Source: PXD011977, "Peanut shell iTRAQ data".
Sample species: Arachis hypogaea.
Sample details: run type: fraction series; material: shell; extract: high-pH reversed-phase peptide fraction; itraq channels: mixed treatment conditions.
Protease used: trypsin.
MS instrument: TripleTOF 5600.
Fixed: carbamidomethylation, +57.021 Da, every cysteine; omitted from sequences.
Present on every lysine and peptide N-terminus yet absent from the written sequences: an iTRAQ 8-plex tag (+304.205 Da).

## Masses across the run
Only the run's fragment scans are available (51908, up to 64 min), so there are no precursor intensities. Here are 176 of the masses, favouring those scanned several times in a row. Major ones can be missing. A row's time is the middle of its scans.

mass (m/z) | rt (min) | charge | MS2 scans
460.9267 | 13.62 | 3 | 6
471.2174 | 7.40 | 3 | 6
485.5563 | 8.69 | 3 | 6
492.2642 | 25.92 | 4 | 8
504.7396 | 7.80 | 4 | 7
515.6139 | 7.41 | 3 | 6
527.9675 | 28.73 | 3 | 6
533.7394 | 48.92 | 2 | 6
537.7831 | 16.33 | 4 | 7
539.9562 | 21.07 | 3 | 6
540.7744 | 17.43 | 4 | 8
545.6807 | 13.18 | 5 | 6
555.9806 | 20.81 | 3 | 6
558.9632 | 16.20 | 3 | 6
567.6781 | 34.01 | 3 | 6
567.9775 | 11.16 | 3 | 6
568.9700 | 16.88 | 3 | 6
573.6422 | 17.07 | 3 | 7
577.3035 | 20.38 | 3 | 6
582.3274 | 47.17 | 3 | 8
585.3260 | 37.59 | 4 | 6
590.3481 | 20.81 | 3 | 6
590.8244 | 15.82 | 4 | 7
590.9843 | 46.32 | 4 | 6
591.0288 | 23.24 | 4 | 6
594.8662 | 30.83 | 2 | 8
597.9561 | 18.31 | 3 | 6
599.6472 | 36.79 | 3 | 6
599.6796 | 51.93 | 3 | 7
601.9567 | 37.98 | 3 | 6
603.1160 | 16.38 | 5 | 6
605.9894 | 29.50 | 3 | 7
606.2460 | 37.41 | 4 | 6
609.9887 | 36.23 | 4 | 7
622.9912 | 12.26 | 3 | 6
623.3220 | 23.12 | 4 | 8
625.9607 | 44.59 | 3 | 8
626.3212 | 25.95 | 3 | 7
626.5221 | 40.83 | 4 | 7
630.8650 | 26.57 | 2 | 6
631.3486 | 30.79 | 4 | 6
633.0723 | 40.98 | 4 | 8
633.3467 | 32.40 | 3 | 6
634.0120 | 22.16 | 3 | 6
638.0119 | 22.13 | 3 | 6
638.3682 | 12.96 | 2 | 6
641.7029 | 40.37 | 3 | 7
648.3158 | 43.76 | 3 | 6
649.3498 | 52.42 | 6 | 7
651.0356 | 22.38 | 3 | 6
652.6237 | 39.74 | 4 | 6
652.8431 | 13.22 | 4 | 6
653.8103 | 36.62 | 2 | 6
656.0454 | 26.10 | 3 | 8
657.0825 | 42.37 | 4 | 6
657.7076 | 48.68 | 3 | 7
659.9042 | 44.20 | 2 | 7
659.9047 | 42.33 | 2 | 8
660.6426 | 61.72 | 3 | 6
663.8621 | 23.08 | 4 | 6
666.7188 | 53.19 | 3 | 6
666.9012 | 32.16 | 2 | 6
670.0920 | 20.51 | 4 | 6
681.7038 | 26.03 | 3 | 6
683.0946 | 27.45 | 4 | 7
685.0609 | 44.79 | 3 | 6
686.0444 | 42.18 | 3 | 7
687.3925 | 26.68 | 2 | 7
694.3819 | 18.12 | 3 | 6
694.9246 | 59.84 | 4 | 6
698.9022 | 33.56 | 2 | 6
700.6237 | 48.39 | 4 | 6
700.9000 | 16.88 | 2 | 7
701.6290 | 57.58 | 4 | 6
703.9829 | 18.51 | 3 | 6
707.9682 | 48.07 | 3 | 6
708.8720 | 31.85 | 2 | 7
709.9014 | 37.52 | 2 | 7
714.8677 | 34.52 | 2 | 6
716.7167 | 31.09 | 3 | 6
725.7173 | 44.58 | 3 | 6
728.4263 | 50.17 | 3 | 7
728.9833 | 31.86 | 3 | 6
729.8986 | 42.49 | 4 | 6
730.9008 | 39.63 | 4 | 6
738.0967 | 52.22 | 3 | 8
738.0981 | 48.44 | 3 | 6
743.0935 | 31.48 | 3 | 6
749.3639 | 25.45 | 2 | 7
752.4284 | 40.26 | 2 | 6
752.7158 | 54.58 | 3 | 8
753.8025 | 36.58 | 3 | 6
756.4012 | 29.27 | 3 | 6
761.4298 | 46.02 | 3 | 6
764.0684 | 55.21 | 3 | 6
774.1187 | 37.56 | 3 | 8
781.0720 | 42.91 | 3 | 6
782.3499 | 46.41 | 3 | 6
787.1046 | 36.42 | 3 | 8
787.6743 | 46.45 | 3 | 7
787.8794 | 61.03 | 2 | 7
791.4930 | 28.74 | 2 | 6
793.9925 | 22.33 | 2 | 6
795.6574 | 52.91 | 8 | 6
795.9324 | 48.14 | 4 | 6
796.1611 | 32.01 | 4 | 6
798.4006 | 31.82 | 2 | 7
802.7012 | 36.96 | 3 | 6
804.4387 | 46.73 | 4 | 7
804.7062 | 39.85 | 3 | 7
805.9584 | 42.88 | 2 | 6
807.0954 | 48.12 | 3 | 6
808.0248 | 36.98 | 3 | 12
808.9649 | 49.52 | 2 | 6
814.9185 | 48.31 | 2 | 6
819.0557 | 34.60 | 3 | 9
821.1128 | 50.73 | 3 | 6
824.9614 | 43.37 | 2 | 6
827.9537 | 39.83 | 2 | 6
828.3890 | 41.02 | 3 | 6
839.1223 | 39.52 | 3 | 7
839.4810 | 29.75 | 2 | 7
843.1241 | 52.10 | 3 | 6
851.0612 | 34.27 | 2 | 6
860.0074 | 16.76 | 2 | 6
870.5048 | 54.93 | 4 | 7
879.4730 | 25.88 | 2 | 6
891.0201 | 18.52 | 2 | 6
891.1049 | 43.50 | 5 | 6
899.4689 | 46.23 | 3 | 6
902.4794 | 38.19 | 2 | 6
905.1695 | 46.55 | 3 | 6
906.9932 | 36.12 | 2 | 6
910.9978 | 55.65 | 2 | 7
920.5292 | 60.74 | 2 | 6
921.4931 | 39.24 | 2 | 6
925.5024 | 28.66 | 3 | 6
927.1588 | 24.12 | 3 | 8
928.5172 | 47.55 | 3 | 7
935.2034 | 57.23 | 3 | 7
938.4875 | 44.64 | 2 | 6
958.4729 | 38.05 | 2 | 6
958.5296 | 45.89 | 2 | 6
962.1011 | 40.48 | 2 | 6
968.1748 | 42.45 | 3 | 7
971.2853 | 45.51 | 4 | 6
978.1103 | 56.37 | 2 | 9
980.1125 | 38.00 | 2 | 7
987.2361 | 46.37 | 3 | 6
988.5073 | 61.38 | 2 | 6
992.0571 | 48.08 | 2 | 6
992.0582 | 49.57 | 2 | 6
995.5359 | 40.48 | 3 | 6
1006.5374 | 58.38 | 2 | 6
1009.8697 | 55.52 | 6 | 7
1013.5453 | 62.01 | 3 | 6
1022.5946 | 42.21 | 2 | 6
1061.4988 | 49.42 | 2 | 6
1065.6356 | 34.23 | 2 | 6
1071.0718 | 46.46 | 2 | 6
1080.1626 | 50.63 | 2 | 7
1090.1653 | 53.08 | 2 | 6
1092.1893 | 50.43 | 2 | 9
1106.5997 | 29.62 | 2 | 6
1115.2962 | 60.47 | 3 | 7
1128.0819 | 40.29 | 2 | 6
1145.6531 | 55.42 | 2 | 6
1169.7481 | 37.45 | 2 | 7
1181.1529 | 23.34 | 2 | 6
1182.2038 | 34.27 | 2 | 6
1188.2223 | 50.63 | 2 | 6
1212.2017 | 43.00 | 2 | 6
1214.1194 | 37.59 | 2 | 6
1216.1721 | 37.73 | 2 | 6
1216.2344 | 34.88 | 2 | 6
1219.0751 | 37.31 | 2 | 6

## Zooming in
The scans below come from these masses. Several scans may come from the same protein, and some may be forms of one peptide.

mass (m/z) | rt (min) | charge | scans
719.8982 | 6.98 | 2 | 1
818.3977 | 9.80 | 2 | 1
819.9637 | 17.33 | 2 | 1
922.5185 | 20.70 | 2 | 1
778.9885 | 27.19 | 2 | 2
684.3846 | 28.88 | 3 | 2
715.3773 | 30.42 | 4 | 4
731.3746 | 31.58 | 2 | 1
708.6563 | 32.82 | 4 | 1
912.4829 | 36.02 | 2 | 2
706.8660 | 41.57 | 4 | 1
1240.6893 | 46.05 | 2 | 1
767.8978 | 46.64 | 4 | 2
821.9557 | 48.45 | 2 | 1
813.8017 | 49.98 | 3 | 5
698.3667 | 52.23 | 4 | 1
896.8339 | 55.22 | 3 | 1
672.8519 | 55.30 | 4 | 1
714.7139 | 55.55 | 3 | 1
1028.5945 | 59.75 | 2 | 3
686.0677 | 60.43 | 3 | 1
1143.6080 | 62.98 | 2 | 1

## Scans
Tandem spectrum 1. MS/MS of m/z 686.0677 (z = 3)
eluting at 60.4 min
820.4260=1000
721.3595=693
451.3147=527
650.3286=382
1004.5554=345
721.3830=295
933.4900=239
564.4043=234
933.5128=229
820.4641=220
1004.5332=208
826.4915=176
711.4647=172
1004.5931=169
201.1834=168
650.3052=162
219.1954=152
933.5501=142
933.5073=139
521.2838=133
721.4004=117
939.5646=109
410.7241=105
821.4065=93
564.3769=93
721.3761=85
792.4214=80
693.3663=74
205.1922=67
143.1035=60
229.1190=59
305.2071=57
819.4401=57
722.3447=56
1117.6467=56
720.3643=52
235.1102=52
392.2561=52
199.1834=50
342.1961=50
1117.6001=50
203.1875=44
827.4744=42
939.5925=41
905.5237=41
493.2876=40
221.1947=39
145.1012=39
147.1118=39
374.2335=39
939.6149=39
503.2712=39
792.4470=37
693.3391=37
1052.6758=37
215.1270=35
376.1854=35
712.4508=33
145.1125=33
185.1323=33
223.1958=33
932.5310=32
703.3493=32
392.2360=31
Peak assignments: 451.3147 -> y1 +K | 564.4043 -> y2 +L | 711.4647 -> y3 +F | 826.4915 -> y4 +D | 939.5925 -> y5 +I | 1052.6758 -> y6 +I | 392.2360 -> b1 +S | 521.2838 -> b2 +E | 650.3286 -> b3 +E | 721.3595 -> b4 +A | 820.4260 -> b5 +V | 933.5128 -> b6 +L | 1004.5554 -> b7 +A | 1117.6467 -> b8 +I | 503.2712 -> b2-18 | 703.3493 -> b4-18 | 493.2876 -> a2 | 693.3663 -> a4 | 905.5237 -> a6 | 229.1190 -> ID internal | 376.1854 -> IDF internal
Ranking:
#1 SEEAVLAIIDFLK	almost certain
From: Uncharacterized protein (Ahy_B01g055858, A0A445AXE2)

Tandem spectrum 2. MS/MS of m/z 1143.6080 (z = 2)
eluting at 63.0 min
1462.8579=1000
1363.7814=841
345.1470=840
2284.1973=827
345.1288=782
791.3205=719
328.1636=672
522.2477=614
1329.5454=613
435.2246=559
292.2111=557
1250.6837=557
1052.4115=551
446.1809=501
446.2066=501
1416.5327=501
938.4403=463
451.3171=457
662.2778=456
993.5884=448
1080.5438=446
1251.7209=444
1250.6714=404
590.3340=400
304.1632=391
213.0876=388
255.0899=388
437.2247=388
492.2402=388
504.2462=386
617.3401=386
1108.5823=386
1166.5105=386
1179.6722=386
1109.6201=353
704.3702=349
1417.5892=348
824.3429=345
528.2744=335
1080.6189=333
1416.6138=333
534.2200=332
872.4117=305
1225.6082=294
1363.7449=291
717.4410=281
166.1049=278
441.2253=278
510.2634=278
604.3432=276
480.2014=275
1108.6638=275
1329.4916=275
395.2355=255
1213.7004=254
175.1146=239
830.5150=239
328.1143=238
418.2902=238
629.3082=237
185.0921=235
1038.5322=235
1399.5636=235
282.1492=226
Peak assignments: none made
Ranking: no confident match

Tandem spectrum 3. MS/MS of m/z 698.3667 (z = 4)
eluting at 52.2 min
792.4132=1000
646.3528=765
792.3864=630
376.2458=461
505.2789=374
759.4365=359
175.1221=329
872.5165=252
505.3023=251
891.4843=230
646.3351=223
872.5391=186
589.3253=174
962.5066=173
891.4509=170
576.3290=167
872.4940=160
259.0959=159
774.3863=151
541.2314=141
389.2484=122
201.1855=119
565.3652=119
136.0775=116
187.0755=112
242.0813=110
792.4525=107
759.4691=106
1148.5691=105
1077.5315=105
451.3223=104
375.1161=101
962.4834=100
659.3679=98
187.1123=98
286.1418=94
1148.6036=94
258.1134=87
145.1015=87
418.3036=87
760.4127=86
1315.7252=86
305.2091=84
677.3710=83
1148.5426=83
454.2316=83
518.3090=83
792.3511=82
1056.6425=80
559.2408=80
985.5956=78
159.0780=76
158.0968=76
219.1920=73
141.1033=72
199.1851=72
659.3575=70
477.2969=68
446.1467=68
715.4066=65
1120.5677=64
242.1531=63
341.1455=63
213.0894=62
Peak assignments: 175.1221 -> y1 +R | 389.2484 -> y3 +TL | 589.3253 -> y5 +AE | 646.3528 -> y6 +G | 759.4365 -> y7 +L | 872.5165 -> y8 +L | 985.5956 -> y9 +I | 1056.6425 -> y10 +A | 1315.7252 -> y13 +GSD | 376.2458 -> b1 +A | 505.3023 -> b2 +E | 576.3290 -> b3 +A | 677.3710 -> b4 +T | 792.4132 -> b5 +D | 891.4843 -> b6 +V | 962.5066 -> b7 +A | 1077.5315 -> b8 +N(deam) | 1148.5691 -> b9 +A | 659.3679 -> b4-18 | 774.3863 -> b5-18 | 477.2969 -> a2 | 286.1418 -> DVA internal | 375.1161 -> DGSD internal
Ranking:
#1 AEATDVAN(deam)AVLDGSDAILLGAETLR	almost certain
From: Pyruvate kinase (Ahy_A02g005572, A0A445E7K7)

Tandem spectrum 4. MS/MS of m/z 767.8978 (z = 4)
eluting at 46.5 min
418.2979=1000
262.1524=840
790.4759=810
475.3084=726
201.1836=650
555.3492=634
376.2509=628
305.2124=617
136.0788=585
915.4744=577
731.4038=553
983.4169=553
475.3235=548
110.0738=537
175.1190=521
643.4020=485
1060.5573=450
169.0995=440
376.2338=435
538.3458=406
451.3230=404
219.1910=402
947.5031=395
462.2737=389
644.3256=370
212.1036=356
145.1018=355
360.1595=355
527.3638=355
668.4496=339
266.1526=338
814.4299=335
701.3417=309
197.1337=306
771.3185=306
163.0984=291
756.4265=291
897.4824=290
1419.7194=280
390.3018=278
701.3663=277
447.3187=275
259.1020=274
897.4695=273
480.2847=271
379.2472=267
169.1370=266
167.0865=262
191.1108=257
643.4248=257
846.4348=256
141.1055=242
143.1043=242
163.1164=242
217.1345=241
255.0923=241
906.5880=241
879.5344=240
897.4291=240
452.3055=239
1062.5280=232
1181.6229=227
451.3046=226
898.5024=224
Peak assignments: 175.1190 -> y1 +R | 262.1524 -> y2 +S | 771.3185 -> y7 | 983.4169 -> y9 +PD | 376.2509 -> b1 +A | 475.3235 -> b2 +V | 643.4020 -> b4 +PA | 790.4759 -> b5 +F | 447.3187 -> a2 | 266.1526 -> PPA internal | 480.2847 -> PPALT internal | 305.2124 -> tag ion
Ranking:
#1 AVPAFPPALTYLPVSADAPDGSSYDSR	highly likely
From: K Homology domain-containing protein (Ahy_B04g073237, A0A444ZQ39)
Apparently also in the isolation window: IHLPNPFDLTDSQILDR [z=3] - 731.4038 -> y6 | 846.4348 -> y7 | 879.5344 -> b5 | 1419.7194 -> y12

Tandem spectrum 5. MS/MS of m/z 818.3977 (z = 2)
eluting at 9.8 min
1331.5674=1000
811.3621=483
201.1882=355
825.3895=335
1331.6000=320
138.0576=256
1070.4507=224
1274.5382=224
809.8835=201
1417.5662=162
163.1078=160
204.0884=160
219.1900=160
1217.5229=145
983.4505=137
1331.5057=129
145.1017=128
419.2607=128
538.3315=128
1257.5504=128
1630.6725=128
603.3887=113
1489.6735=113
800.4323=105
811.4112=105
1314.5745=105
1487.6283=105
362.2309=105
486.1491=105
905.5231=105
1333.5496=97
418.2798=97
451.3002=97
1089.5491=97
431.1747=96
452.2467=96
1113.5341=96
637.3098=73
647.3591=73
Peak assignments: 637.3098 -> y7 | 811.3621 -> y9 +SS | 1070.4507 -> y12 +SGD | 1217.5229 -> y13 +F | 1274.5382 -> y14 +G | 362.2309 -> b1 +G | 419.2607 -> b2 +G | 825.3895 -> b6 | 1257.5504 -> b12 | 538.3315 -> a3 | 809.8835 -> parent-17(2+)
Ranking:
#1 GGFSGDSSGGSGFGR	highly likely
From: DEAD-box ATP-dependent RNA helicase (Ahy_B07g088496, A0A444YEL8)

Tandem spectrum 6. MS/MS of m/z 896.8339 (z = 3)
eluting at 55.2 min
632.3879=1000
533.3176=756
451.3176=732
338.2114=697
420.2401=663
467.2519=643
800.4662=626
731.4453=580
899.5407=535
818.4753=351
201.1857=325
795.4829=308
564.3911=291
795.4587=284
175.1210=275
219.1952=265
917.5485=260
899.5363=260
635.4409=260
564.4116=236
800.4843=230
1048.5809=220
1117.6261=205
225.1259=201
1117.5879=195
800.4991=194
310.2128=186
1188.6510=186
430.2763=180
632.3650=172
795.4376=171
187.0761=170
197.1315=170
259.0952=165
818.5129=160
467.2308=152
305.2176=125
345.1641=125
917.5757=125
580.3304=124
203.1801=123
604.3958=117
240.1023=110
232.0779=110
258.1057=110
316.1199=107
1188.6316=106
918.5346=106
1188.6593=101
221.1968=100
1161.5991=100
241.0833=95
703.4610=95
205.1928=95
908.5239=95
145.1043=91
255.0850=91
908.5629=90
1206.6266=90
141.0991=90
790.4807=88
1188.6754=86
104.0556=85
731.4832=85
Peak assignments: 451.3176 -> y1 +K | 564.4116 -> y2 +L | 635.4409 -> y3 +A | 795.4587 -> y4 +C | 908.5629 -> y5 +I | 420.2401 -> b1 +D | 533.3176 -> b2 +L | 632.3879 -> b3 +V | 917.5485 -> b6 +VSV | 1048.5809 -> b7 +M | 800.4843 -> b5-18 | 899.5407 -> b6-18 | 1117.6261 -> b8-18 | 1188.6593 -> b9-18 | 604.3958 -> a3 | 104.0556 -> imm M
Ranking:
#1 DLVVSVMSAMGEEQICALK	almost certain
From: Eukaryotic translation initiation factor 5A (IF5A, J7LMM2)

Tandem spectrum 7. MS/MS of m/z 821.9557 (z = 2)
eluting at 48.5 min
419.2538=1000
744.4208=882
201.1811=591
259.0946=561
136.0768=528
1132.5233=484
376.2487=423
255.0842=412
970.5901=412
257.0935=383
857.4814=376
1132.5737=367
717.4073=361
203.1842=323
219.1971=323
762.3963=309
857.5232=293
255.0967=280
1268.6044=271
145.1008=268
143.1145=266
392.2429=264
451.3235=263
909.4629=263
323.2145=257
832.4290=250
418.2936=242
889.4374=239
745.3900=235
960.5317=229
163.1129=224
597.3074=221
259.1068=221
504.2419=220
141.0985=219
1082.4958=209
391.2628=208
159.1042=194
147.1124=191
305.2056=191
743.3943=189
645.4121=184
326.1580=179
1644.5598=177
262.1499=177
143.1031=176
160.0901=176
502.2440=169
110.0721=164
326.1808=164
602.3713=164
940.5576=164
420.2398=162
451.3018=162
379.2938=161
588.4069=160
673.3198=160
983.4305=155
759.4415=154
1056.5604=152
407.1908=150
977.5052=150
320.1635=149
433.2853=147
Peak assignments: none made
Ranking: no confident match

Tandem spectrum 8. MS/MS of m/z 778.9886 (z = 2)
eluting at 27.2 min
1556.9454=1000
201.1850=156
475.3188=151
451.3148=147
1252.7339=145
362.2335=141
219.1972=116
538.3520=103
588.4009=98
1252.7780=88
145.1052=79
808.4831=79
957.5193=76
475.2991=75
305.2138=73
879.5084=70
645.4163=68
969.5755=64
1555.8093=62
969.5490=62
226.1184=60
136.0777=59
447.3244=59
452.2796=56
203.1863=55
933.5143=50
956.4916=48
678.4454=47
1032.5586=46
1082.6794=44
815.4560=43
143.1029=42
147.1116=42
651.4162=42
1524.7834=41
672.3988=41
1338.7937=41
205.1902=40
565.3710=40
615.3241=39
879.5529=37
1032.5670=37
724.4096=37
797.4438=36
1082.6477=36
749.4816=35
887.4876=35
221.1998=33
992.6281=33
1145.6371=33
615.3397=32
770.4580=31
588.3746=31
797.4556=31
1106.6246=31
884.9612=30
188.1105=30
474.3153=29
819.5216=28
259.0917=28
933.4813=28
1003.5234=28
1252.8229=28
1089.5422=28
Peak assignments: 451.3148 -> y1 +K | 565.3710 -> y2 +N | 678.4454 -> y3 +L | 749.4816 -> y4 +A | 969.5755 -> y6 +GY | 1082.6477 -> y7 +I | 362.2335 -> b1 +G | 475.3188 -> b2 +I | 588.4009 -> b3 +I | 645.4163 -> b4 +G | 808.4831 -> b5 +Y | 879.5084 -> b6 +A | 447.3244 -> a2 | 770.4580 -> parent-17(2+) | 136.0777 -> imm Y | 305.2138 -> tag ion
Ranking:
#1 GIIGYALNK	almost certain
From: DUF538 family protein (Ahy_A02g005887, A0A445E869)

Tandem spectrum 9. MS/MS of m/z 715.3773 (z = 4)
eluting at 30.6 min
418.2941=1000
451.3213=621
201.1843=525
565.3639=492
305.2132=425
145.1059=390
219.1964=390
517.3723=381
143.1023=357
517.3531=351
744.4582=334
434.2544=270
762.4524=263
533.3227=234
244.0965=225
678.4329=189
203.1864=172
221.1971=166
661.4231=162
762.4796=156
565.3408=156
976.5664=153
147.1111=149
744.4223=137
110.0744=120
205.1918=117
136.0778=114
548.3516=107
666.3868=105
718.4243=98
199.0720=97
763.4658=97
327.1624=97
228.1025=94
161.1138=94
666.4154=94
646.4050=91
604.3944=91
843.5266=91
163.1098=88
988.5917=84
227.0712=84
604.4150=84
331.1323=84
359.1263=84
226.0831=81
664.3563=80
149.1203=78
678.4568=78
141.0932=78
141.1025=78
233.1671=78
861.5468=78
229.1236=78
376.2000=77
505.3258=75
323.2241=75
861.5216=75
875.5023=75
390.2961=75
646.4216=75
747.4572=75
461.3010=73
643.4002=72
Peak assignments: 451.3213 -> y1 +K | 565.3639 -> y2 +N | 678.4568 -> y3 +L | 418.2941 -> b1 +I | 517.3723 -> b2 +V | 604.3944 -> b3 +S | 661.4231 -> b4 +G | 762.4796 -> b5 +T | 861.5468 -> b6 +V | 976.5664 -> b7 +D | 643.4002 -> b4-18 | 744.4582 -> b5-18 | 843.5266 -> b6-18 | 390.2961 -> a1 | 244.0965 -> DGA internal | 305.2132 -> tag ion
Ranking:
#1 IVSGTVDQSDGAFLDENQLNK	almost certain
From: Ferredoxin (Ahy_A03g017018, A0A445E4Z6)

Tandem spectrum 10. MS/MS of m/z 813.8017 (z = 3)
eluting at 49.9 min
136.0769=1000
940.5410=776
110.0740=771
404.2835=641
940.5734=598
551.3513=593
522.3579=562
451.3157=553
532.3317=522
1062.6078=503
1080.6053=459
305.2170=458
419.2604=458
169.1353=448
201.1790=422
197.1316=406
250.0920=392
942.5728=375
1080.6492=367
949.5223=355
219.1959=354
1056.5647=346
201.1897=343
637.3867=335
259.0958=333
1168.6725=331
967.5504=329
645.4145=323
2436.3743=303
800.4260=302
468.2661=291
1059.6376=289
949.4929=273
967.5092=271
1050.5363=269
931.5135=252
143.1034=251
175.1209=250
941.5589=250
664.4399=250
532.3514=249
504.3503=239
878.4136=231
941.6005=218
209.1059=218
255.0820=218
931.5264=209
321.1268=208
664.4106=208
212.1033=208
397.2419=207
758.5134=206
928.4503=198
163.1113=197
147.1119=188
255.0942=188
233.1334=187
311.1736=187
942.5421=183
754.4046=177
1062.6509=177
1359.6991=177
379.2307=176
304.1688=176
Peak assignments: 451.3157 -> y1 +K | 522.3579 -> y2 +A | 637.3867 -> y3 +D | 1050.5363 -> y6 +SYY | 404.2835 -> b1 +V | 551.3513 -> b2 +F | 664.4399 -> b3 +L | 967.5504 -> b6 +ESS | 1080.6053 -> b7 +L | 504.3503 -> y2-18 | 949.5223 -> b6-18 | 1062.6078 -> b7-18 | 136.0769 -> imm Y
Ranking:
#1 VFLESSLPVISYYDAK	almost certain
From: UMP-CMP kinase (Ahy_A02g010016, A0A445EIY6)

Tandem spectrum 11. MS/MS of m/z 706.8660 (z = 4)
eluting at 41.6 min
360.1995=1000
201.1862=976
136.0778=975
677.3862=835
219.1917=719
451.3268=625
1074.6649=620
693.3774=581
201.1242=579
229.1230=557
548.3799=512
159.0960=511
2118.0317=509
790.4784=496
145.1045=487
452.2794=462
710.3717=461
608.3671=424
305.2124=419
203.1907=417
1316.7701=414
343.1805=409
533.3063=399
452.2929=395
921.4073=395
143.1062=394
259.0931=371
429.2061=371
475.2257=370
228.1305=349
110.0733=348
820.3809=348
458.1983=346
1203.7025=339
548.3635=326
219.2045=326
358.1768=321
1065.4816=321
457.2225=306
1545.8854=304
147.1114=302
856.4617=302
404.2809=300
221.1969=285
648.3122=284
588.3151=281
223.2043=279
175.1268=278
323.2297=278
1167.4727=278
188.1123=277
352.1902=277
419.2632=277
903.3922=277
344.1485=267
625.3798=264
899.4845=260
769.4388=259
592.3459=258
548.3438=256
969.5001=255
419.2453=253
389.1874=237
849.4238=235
Peak assignments: 451.3268 -> y1 +K | 548.3635 -> y2 +P | 1074.6649 -> y7 | 1203.7025 -> y8 +E | 1316.7701 -> y9 +I | 419.2632 -> b1 +N | 533.3063 -> b2 +N | 820.3809 -> b5 +DDG | 921.4073 -> b6 +T | 1167.4727 -> b8 +MD | 305.2124 -> tag ion
Ranking:
#1 NNDDGTMDIDLIEAAIRDPK	almost certain
From: low-specificity L-threonine aldolase (Ahy_B06g081300, A0A444YKN1)

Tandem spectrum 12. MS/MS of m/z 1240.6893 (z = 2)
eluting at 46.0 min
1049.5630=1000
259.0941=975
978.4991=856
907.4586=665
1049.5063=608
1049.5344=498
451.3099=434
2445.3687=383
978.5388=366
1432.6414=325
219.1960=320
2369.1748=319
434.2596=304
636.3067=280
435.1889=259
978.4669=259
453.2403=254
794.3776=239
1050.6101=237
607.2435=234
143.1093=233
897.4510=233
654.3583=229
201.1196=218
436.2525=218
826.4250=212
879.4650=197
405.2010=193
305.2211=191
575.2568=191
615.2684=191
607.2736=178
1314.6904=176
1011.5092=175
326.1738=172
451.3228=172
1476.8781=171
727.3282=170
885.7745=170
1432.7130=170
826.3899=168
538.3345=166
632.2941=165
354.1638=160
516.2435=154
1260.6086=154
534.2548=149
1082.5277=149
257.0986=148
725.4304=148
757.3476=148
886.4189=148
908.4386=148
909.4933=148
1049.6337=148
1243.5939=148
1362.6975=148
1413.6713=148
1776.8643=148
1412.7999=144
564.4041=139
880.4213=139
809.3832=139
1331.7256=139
Peak assignments: 451.3228 -> y1 +K | 1049.6337 -> y7 | 436.2525 -> b1 +M | 654.3583 -> b3 +FA | 897.4510 -> b6 +ADG
Ranking:
#1 MFAADGLSFSVPIDSVSK via the M+1 peak	about even
#2 MKMGNLEISVACSK	less likely
From: PDZ domain-containing protein (Ahy_A06g027384, A0A445CNG7), if the peptide is right

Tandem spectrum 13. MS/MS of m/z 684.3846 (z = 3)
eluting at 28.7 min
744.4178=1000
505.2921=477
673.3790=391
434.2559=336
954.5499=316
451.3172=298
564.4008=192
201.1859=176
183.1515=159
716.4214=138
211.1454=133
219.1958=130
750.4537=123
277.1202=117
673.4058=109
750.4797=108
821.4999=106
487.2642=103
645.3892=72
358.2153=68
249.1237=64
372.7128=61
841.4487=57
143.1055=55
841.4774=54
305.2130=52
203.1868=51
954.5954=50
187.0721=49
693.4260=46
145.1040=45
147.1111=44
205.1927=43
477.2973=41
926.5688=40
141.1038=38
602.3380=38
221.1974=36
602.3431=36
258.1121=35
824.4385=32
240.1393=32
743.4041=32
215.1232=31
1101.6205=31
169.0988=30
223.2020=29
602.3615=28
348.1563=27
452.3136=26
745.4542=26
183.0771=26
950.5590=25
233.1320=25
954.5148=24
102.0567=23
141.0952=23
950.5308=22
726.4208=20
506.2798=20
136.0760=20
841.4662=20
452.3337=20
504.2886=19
Peak assignments: 451.3172 -> y1 +K | 564.4008 -> y2 +L | 821.4999 -> y5 +AGE | 434.2559 -> b1 +E | 505.2921 -> b2 +A | 602.3431 -> b3 +P | 673.3790 -> b4 +A | 744.4178 -> b5 +A | 841.4774 -> b6 +P | 954.5499 -> b7 +L | 1101.6205 -> b8 +F | 477.2973 -> a2 | 645.3892 -> a4 | 716.4214 -> a5 | 187.0721 -> GE internal | 211.1454 -> PL internal | 249.1237 -> FE-28 internal | 277.1202 -> FE internal | 348.1563 -> FEA internal | 305.2130 -> tag ion
Ranking:
#1 EAPAAPLFEAGELK	almost certain
From: Aquaporin (Ahy_B03g064147, A0A444ZYS4)

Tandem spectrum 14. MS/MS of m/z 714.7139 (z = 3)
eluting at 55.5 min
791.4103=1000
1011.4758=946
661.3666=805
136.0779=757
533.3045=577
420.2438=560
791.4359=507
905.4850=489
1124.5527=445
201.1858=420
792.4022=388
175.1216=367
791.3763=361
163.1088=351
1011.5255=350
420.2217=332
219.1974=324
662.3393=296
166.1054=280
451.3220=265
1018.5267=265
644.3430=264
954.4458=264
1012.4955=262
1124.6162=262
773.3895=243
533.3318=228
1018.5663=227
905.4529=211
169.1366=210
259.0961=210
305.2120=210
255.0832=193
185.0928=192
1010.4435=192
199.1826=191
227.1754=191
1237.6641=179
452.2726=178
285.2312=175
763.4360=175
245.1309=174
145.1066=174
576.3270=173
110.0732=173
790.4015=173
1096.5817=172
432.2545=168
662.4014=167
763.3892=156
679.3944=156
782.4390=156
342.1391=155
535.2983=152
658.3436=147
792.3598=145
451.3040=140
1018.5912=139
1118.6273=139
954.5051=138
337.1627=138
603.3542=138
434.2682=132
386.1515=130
Peak assignments: 175.1216 -> y1 +R | 432.2545 -> y4 +GLS | 533.3045 -> y5 +T | 661.3666 -> y6 +Q | 792.4022 -> y7 +M | 905.4850 -> y8 +L | 1018.5663 -> y9 +L | 420.2438 -> b1 +D | 533.3318 -> b2 +L | 791.4103 -> b4 +EE | 1011.4758 -> b6 +YG | 1237.6641 -> b8 +IL | 644.3430 -> b3-18 | 773.3895 -> b4-18 | 199.1826 -> IL-28 internal | 227.1754 -> IL internal | 245.1309 -> LM internal | 136.0779 -> imm Y | 305.2120 -> tag ion
Ranking:
#1 DLEEYGILLMQTGLSR	almost certain
From: low-specificity L-threonine aldolase (Ahy_B06g081300, A0A444YKN1)

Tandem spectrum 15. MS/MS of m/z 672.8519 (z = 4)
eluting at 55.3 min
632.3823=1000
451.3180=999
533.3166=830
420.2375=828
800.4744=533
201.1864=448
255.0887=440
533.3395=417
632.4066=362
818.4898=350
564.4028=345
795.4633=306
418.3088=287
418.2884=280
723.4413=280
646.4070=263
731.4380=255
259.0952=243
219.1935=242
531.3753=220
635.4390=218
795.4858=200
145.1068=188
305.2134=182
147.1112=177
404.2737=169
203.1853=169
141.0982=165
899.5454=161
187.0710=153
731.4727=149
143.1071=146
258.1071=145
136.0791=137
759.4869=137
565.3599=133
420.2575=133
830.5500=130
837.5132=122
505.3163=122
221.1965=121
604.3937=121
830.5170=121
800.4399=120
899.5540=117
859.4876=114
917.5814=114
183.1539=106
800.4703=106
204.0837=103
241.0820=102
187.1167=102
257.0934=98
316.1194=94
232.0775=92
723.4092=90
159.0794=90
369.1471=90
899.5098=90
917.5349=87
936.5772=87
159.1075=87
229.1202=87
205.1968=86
The same neutral mass as scan 6, in a different charge state and at about the same time. Shared peaks include that scan's b1, b2, b3, y1, y2, y3 and y4.
Peak assignments: 451.3180 -> y1 +K | 564.4028 -> y2 +L | 635.4390 -> y3 +A | 795.4633 -> y4 +C | 420.2375 -> b1 +D | 533.3166 -> b2 +L | 632.3823 -> b3 +V | 731.4727 -> b4 +V | 818.4898 -> b5 +S | 800.4744 -> b5-18 | 899.5540 -> b6-18 | 604.3937 -> a3 | 187.0710 -> GE internal | 258.1071 -> EQ internal | 305.2134 -> tag ion
Ranking:
#1 DLVVSVMSAMGEEQICALK	almost certain
From: Eukaryotic translation initiation factor 5A (IF5A, J7LMM2)

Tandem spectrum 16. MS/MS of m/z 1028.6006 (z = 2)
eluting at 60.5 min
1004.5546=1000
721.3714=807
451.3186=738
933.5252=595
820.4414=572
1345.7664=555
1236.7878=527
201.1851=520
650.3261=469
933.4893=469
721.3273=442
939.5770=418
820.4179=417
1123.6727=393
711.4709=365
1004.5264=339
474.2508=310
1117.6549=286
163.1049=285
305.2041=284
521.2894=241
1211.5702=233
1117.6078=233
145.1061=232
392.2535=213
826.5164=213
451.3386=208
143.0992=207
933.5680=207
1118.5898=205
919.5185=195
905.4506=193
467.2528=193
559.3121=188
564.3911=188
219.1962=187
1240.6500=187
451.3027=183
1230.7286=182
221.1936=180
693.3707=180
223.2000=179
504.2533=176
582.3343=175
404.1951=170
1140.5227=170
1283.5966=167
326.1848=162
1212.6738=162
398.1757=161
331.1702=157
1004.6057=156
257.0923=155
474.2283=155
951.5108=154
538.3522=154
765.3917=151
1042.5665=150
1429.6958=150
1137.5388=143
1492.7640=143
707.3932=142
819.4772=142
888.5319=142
Same neutral mass as scan 1, at another charge and at about the same time. Shared peaks include scan 1's b5, b6, b7, b8, y1, y2, y3 and y5.
Peak assignments: 451.3186 -> y1 +K | 564.3911 -> y2 +L | 711.4709 -> y3 +F | 939.5770 -> y5 +ID | 1236.7878 -> y8 +LAI | 521.2894 -> b2 +SE | 650.3261 -> b3 +E | 721.3714 -> b4 +A | 820.4414 -> b5 +V | 933.5252 -> b6 +L | 1004.5546 -> b7 +A | 1117.6549 -> b8 +I | 1230.7286 -> b9 +I | 1345.7664 -> b10 +D | 693.3707 -> a4
Ranking:
#1 SEEAVLAIIDFLK	almost certain
From: Uncharacterized protein (Ahy_B01g055858, A0A445AXE2)

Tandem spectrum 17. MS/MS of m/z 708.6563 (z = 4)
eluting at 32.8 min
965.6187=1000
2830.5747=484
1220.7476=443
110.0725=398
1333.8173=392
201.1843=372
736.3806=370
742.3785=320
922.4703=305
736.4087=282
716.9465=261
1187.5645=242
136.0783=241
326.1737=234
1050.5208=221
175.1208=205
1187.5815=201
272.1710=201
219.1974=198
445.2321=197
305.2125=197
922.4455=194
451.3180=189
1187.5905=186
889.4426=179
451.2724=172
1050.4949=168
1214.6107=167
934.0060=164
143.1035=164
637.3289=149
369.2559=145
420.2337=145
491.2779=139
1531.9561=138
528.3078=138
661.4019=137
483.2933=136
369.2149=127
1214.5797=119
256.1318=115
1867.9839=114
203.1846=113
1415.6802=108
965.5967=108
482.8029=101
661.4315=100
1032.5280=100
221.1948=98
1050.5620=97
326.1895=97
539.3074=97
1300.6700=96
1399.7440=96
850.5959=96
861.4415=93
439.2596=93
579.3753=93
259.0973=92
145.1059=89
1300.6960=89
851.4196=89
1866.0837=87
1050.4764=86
Peak assignments: 175.1208 -> y1 +R | 451.2724 -> y3 +YL | 637.3289 -> y5 +GE | 736.4087 -> y6 +V | 851.4196 -> y7 +D | 922.4703 -> y8 +A | 1050.5208 -> y9 +Q | 1187.5815 -> y10 +H | 1300.6700 -> y11 +L | 1399.7440 -> y12 +V | 934.0060 -> y17(2+) | 369.2559 -> b1(2+) +K | 850.5959 -> b2 +L | 965.6187 -> b3 +D | 1220.7476 -> b6 +PSA | 1333.8173 -> b7 +I | 716.9465 -> b8(2+) +V | 1531.9561 -> b9 +V | 1032.5280 -> y9-18 | 369.2149 -> PSAI internal | 110.0725 -> imm H | 136.0783 -> imm Y | 305.2125 -> tag ion
Ranking:
#1 KLDPSAIVVLHQADVGEYLR	almost certain
From: 60S ribosome subunit biogenesis protein NIP7 homolog (Ahy_A04g017394, A0A444WN65)

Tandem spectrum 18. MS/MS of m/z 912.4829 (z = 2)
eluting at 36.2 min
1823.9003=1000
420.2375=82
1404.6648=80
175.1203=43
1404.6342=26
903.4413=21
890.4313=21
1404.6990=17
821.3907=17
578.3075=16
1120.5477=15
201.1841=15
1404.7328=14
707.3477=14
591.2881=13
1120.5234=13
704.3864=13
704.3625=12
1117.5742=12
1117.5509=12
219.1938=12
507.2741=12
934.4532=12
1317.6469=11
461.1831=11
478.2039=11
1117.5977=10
Peak assignments: 175.1203 -> y1 +R | 478.2039 -> y4 +MGD | 591.2881 -> y5 +L | 704.3864 -> y6 +L | 890.4313 -> y8 +GE | 1117.5742 -> y10 +NL | 1317.6469 -> y12 +AE | 1404.6648 -> y13 +S | 420.2375 -> b1 +D | 507.2741 -> b2 +S | 578.3075 -> b3 +A | 707.3477 -> b4 +E | 821.3907 -> b5 +N | 1120.5477 -> b8 +LGE | 461.1831 -> y4-17 | 903.4413 -> parent-18(2+) | 1823.9003 -> parent
Ranking:
#1 DSAENLGELLMGDR	almost certain
From: Major facilitator superfamily (MFS) profile domain-containing protein (Ahy_B01g055239, A0A445AVP1)

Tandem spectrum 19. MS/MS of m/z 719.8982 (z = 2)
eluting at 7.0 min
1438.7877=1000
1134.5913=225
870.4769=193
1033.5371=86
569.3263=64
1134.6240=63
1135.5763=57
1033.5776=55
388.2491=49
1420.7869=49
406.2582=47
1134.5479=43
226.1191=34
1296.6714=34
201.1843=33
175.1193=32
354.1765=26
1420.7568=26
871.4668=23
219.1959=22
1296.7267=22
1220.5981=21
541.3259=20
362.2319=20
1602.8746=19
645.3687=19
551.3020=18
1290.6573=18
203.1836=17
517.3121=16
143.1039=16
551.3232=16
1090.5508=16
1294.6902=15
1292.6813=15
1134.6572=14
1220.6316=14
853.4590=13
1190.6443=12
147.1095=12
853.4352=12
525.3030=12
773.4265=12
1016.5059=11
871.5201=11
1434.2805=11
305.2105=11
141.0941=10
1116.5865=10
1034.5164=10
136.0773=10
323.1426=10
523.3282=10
Peak assignments: 175.1193 -> y1 +R | 517.3121 -> y5 | 645.3687 -> y6 +Q | 773.4265 -> y7 +Q | 870.4769 -> y8 +P | 1033.5371 -> y9 +Y | 406.2582 -> b1 +T | 569.3263 -> b2 +Y | 853.4590 -> y8-17 | 1016.5059 -> y9-17 | 551.3232 -> b2-18 | 1134.5913 -> b8-17 | 541.3259 -> a2 | 1438.7877 -> parent | 354.1765 -> PQQ internal | 136.0773 -> imm Y | 305.2105 -> tag ion
Ranking:
#1 TYPQQAGTIR	almost certain
From: Eukaryotic translation initiation factor 5A (IF5A, J7LMM2)

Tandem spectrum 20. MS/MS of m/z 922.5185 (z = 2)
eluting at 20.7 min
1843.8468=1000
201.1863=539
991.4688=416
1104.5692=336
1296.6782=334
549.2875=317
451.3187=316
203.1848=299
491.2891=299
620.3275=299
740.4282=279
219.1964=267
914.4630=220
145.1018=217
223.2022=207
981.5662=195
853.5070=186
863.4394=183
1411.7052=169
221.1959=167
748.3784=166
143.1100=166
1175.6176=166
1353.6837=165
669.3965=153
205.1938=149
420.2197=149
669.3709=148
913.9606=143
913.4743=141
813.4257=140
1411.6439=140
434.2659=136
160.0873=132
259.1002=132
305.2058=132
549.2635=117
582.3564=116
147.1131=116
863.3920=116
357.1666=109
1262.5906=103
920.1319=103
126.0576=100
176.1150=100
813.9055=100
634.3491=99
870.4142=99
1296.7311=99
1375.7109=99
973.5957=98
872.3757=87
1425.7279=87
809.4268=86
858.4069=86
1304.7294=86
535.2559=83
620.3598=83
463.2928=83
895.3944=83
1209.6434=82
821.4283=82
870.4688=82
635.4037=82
Peak assignments: 451.3187 -> y1 +K | 582.3564 -> y2 +M | 669.3965 -> y3 +S | 740.4282 -> y4 +A | 853.5070 -> y5 +I | 981.5662 -> y6 +Q | 1353.6837 -> y9 +EQD | 491.2891 -> b1 +W | 620.3275 -> b2 +E | 748.3784 -> b3 +Q | 991.4688 -> b5 +DQ | 1104.5692 -> b6 +I | 1175.6176 -> b7 +A | 463.2928 -> a1 | 913.4743 -> parent-18(2+)
Ranking:
#1 WEQDQIASMK	almost certain
From: ABC transporter domain-containing protein (Ahy_A08g039361, A0A445BWK1)

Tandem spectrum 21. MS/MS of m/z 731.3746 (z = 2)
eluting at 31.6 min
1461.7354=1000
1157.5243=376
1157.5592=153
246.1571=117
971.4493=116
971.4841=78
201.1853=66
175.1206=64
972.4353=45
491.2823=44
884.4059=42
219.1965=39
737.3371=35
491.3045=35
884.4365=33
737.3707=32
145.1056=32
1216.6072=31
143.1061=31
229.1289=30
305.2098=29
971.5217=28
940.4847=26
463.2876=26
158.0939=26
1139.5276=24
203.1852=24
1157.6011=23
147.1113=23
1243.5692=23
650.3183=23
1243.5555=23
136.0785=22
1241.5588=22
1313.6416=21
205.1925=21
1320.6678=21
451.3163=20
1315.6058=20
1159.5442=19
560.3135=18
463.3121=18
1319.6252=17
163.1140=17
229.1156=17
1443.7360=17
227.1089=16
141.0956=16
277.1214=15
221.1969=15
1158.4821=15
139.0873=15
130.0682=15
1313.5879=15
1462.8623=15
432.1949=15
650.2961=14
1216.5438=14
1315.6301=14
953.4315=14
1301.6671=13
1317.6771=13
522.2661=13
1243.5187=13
Peak assignments: 175.1206 -> y1 +R | 246.1571 -> y2 +A | 522.2661 -> y4 +FE | 650.3183 -> y6 +GA | 737.3707 -> y7 +S | 884.4365 -> y8 +F | 971.4493 -> y9 +S | 491.2823 -> b1 +W | 940.4847 -> b6 | 1216.6072 -> b8 +FE | 158.0939 -> y1-17 | 229.1289 -> y2-17 | 953.4315 -> y9-18 | 560.3135 -> b2-18
Ranking:
#1 WSFSGAFEAR	almost certain
From: Pyruvate kinase (Ahy_A02g005572, A0A445E7K7)

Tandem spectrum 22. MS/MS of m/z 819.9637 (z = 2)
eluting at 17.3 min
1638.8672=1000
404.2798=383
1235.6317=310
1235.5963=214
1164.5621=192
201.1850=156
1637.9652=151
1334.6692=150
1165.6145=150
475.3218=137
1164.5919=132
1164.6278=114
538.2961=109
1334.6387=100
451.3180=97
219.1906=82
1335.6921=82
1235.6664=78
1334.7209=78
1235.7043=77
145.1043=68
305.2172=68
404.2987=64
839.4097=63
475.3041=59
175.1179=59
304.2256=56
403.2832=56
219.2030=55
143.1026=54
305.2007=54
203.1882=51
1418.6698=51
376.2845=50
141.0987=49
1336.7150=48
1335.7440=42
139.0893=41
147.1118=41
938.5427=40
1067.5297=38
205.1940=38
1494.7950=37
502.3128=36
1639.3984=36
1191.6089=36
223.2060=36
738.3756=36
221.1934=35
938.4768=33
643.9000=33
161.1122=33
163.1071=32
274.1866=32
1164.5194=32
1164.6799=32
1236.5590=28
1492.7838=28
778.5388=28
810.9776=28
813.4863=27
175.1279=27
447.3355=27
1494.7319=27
Peak assignments: 175.1179 -> y1 +R | 274.1866 -> y2 +V | 538.2961 -> y4 +YT | 738.3756 -> y6 +AE | 839.4097 -> y7 +T | 938.4768 -> y8 +V | 1067.5297 -> y9 +E | 1164.5919 -> y10 +P | 1235.6317 -> y11 +A | 404.2798 -> b1 +V | 475.3218 -> b2 +A | 376.2845 -> a1
Ranking:
#1 VAPEVTAEYTVR	almost certain
From: Fructose-bisphosphate aldolase (Ahy_A06g028028, A0A445CQ94)

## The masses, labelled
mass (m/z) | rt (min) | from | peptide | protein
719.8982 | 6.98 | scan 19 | TYPQQAGTIR | IF5A
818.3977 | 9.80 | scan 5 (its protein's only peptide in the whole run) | GGFSGDSSGGSGFGR | DEAD-box ATP-dependent RNA helicase (A0A444YEL8) (rests on one peptide)
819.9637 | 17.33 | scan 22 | VAPEVTAEYTVR | Fructose-bisphosphate aldolase (A0A445CQ94)
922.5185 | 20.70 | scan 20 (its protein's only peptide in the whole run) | WEQDQIASMK | ABC transporter domain-containing protein (A0A445BWK1) (rests on one peptide)
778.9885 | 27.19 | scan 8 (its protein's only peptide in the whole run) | GIIGYALNK | DUF538 family protein (A0A445E869) (rests on one peptide)
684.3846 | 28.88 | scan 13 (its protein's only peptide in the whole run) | EAPAAPLFEAGELK | Aquaporin (A0A444ZYS4) (rests on one peptide)
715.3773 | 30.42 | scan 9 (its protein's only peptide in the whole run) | IVSGTVDQSDGAFLDENQLNK | Ferredoxin (A0A445E4Z6) (rests on one peptide)
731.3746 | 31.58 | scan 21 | WSFSGAFEAR | Pyruvate kinase (A0A445E7K7)
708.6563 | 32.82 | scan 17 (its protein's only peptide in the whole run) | KLDPSAIVVLHQADVGEYLR | 60S ribosome subunit biogenesis protein NIP7 homolog (A0A444WN65) (rests on one peptide)
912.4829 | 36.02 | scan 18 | DSAENLGELLMGDR | Major facilitator superfamily (MFS) profile domain-containing protein (A0A445AVP1)
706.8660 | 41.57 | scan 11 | NNDDGTMDIDLIEAAIRDPK | low-specificity L-threonine aldolase (A0A444YKN1)
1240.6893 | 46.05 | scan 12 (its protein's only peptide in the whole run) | MFAADGLSFSVPIDSVSK via the M+1 peak (only a guess) | PDZ domain-containing protein (A0A445CNG7), if the peptide is right (rests on one peptide)
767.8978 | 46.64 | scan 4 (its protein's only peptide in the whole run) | AVPAFPPALTYLPVSADAPDGSSYDSR | K Homology domain-containing protein (A0A444ZQ39) (rests on one peptide)
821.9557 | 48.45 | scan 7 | unlabelled | -
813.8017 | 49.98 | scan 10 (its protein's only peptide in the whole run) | VFLESSLPVISYYDAK | UMP-CMP kinase (A0A445EIY6) (rests on one peptide)
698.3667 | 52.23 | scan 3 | AEATDVAN(deam)AVLDGSDAILLGAETLR | Pyruvate kinase (A0A445E7K7)
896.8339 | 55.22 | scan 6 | DLVVSVMSAMGEEQICALK | IF5A
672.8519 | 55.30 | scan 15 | DLVVSVMSAMGEEQICALK | IF5A
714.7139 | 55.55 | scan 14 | DLEEYGILLMQTGLSR | low-specificity L-threonine aldolase (A0A444YKN1)
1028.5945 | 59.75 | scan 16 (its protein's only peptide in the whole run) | SEEAVLAIIDFLK | Uncharacterized protein (A0A445AXE2) (rests on one peptide)
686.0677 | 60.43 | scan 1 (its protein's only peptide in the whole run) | SEEAVLAIIDFLK | Uncharacterized protein (A0A445AXE2) (rests on one peptide)
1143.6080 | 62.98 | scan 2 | unlabelled | -

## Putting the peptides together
- Scans 3 and 21: 2 peptides of Pyruvate kinase (Ahy_A02g005572, A0A445E7K7). These scans cover residues 391-415 and 513-522 of its 1074 residues.
- Scans 6, 15 and 19: 2 peptides of Eukaryotic translation initiation factor 5A (IF5A, J7LMM2). These scans cover residues 19-28 and 136-154 of its 160 residues.
- Scans 11 and 14: 2 peptides of low-specificity L-threonine aldolase (Ahy_B06g081300, A0A444YKN1). These scans cover residues 110-129 and 309-324 of its 358 residues.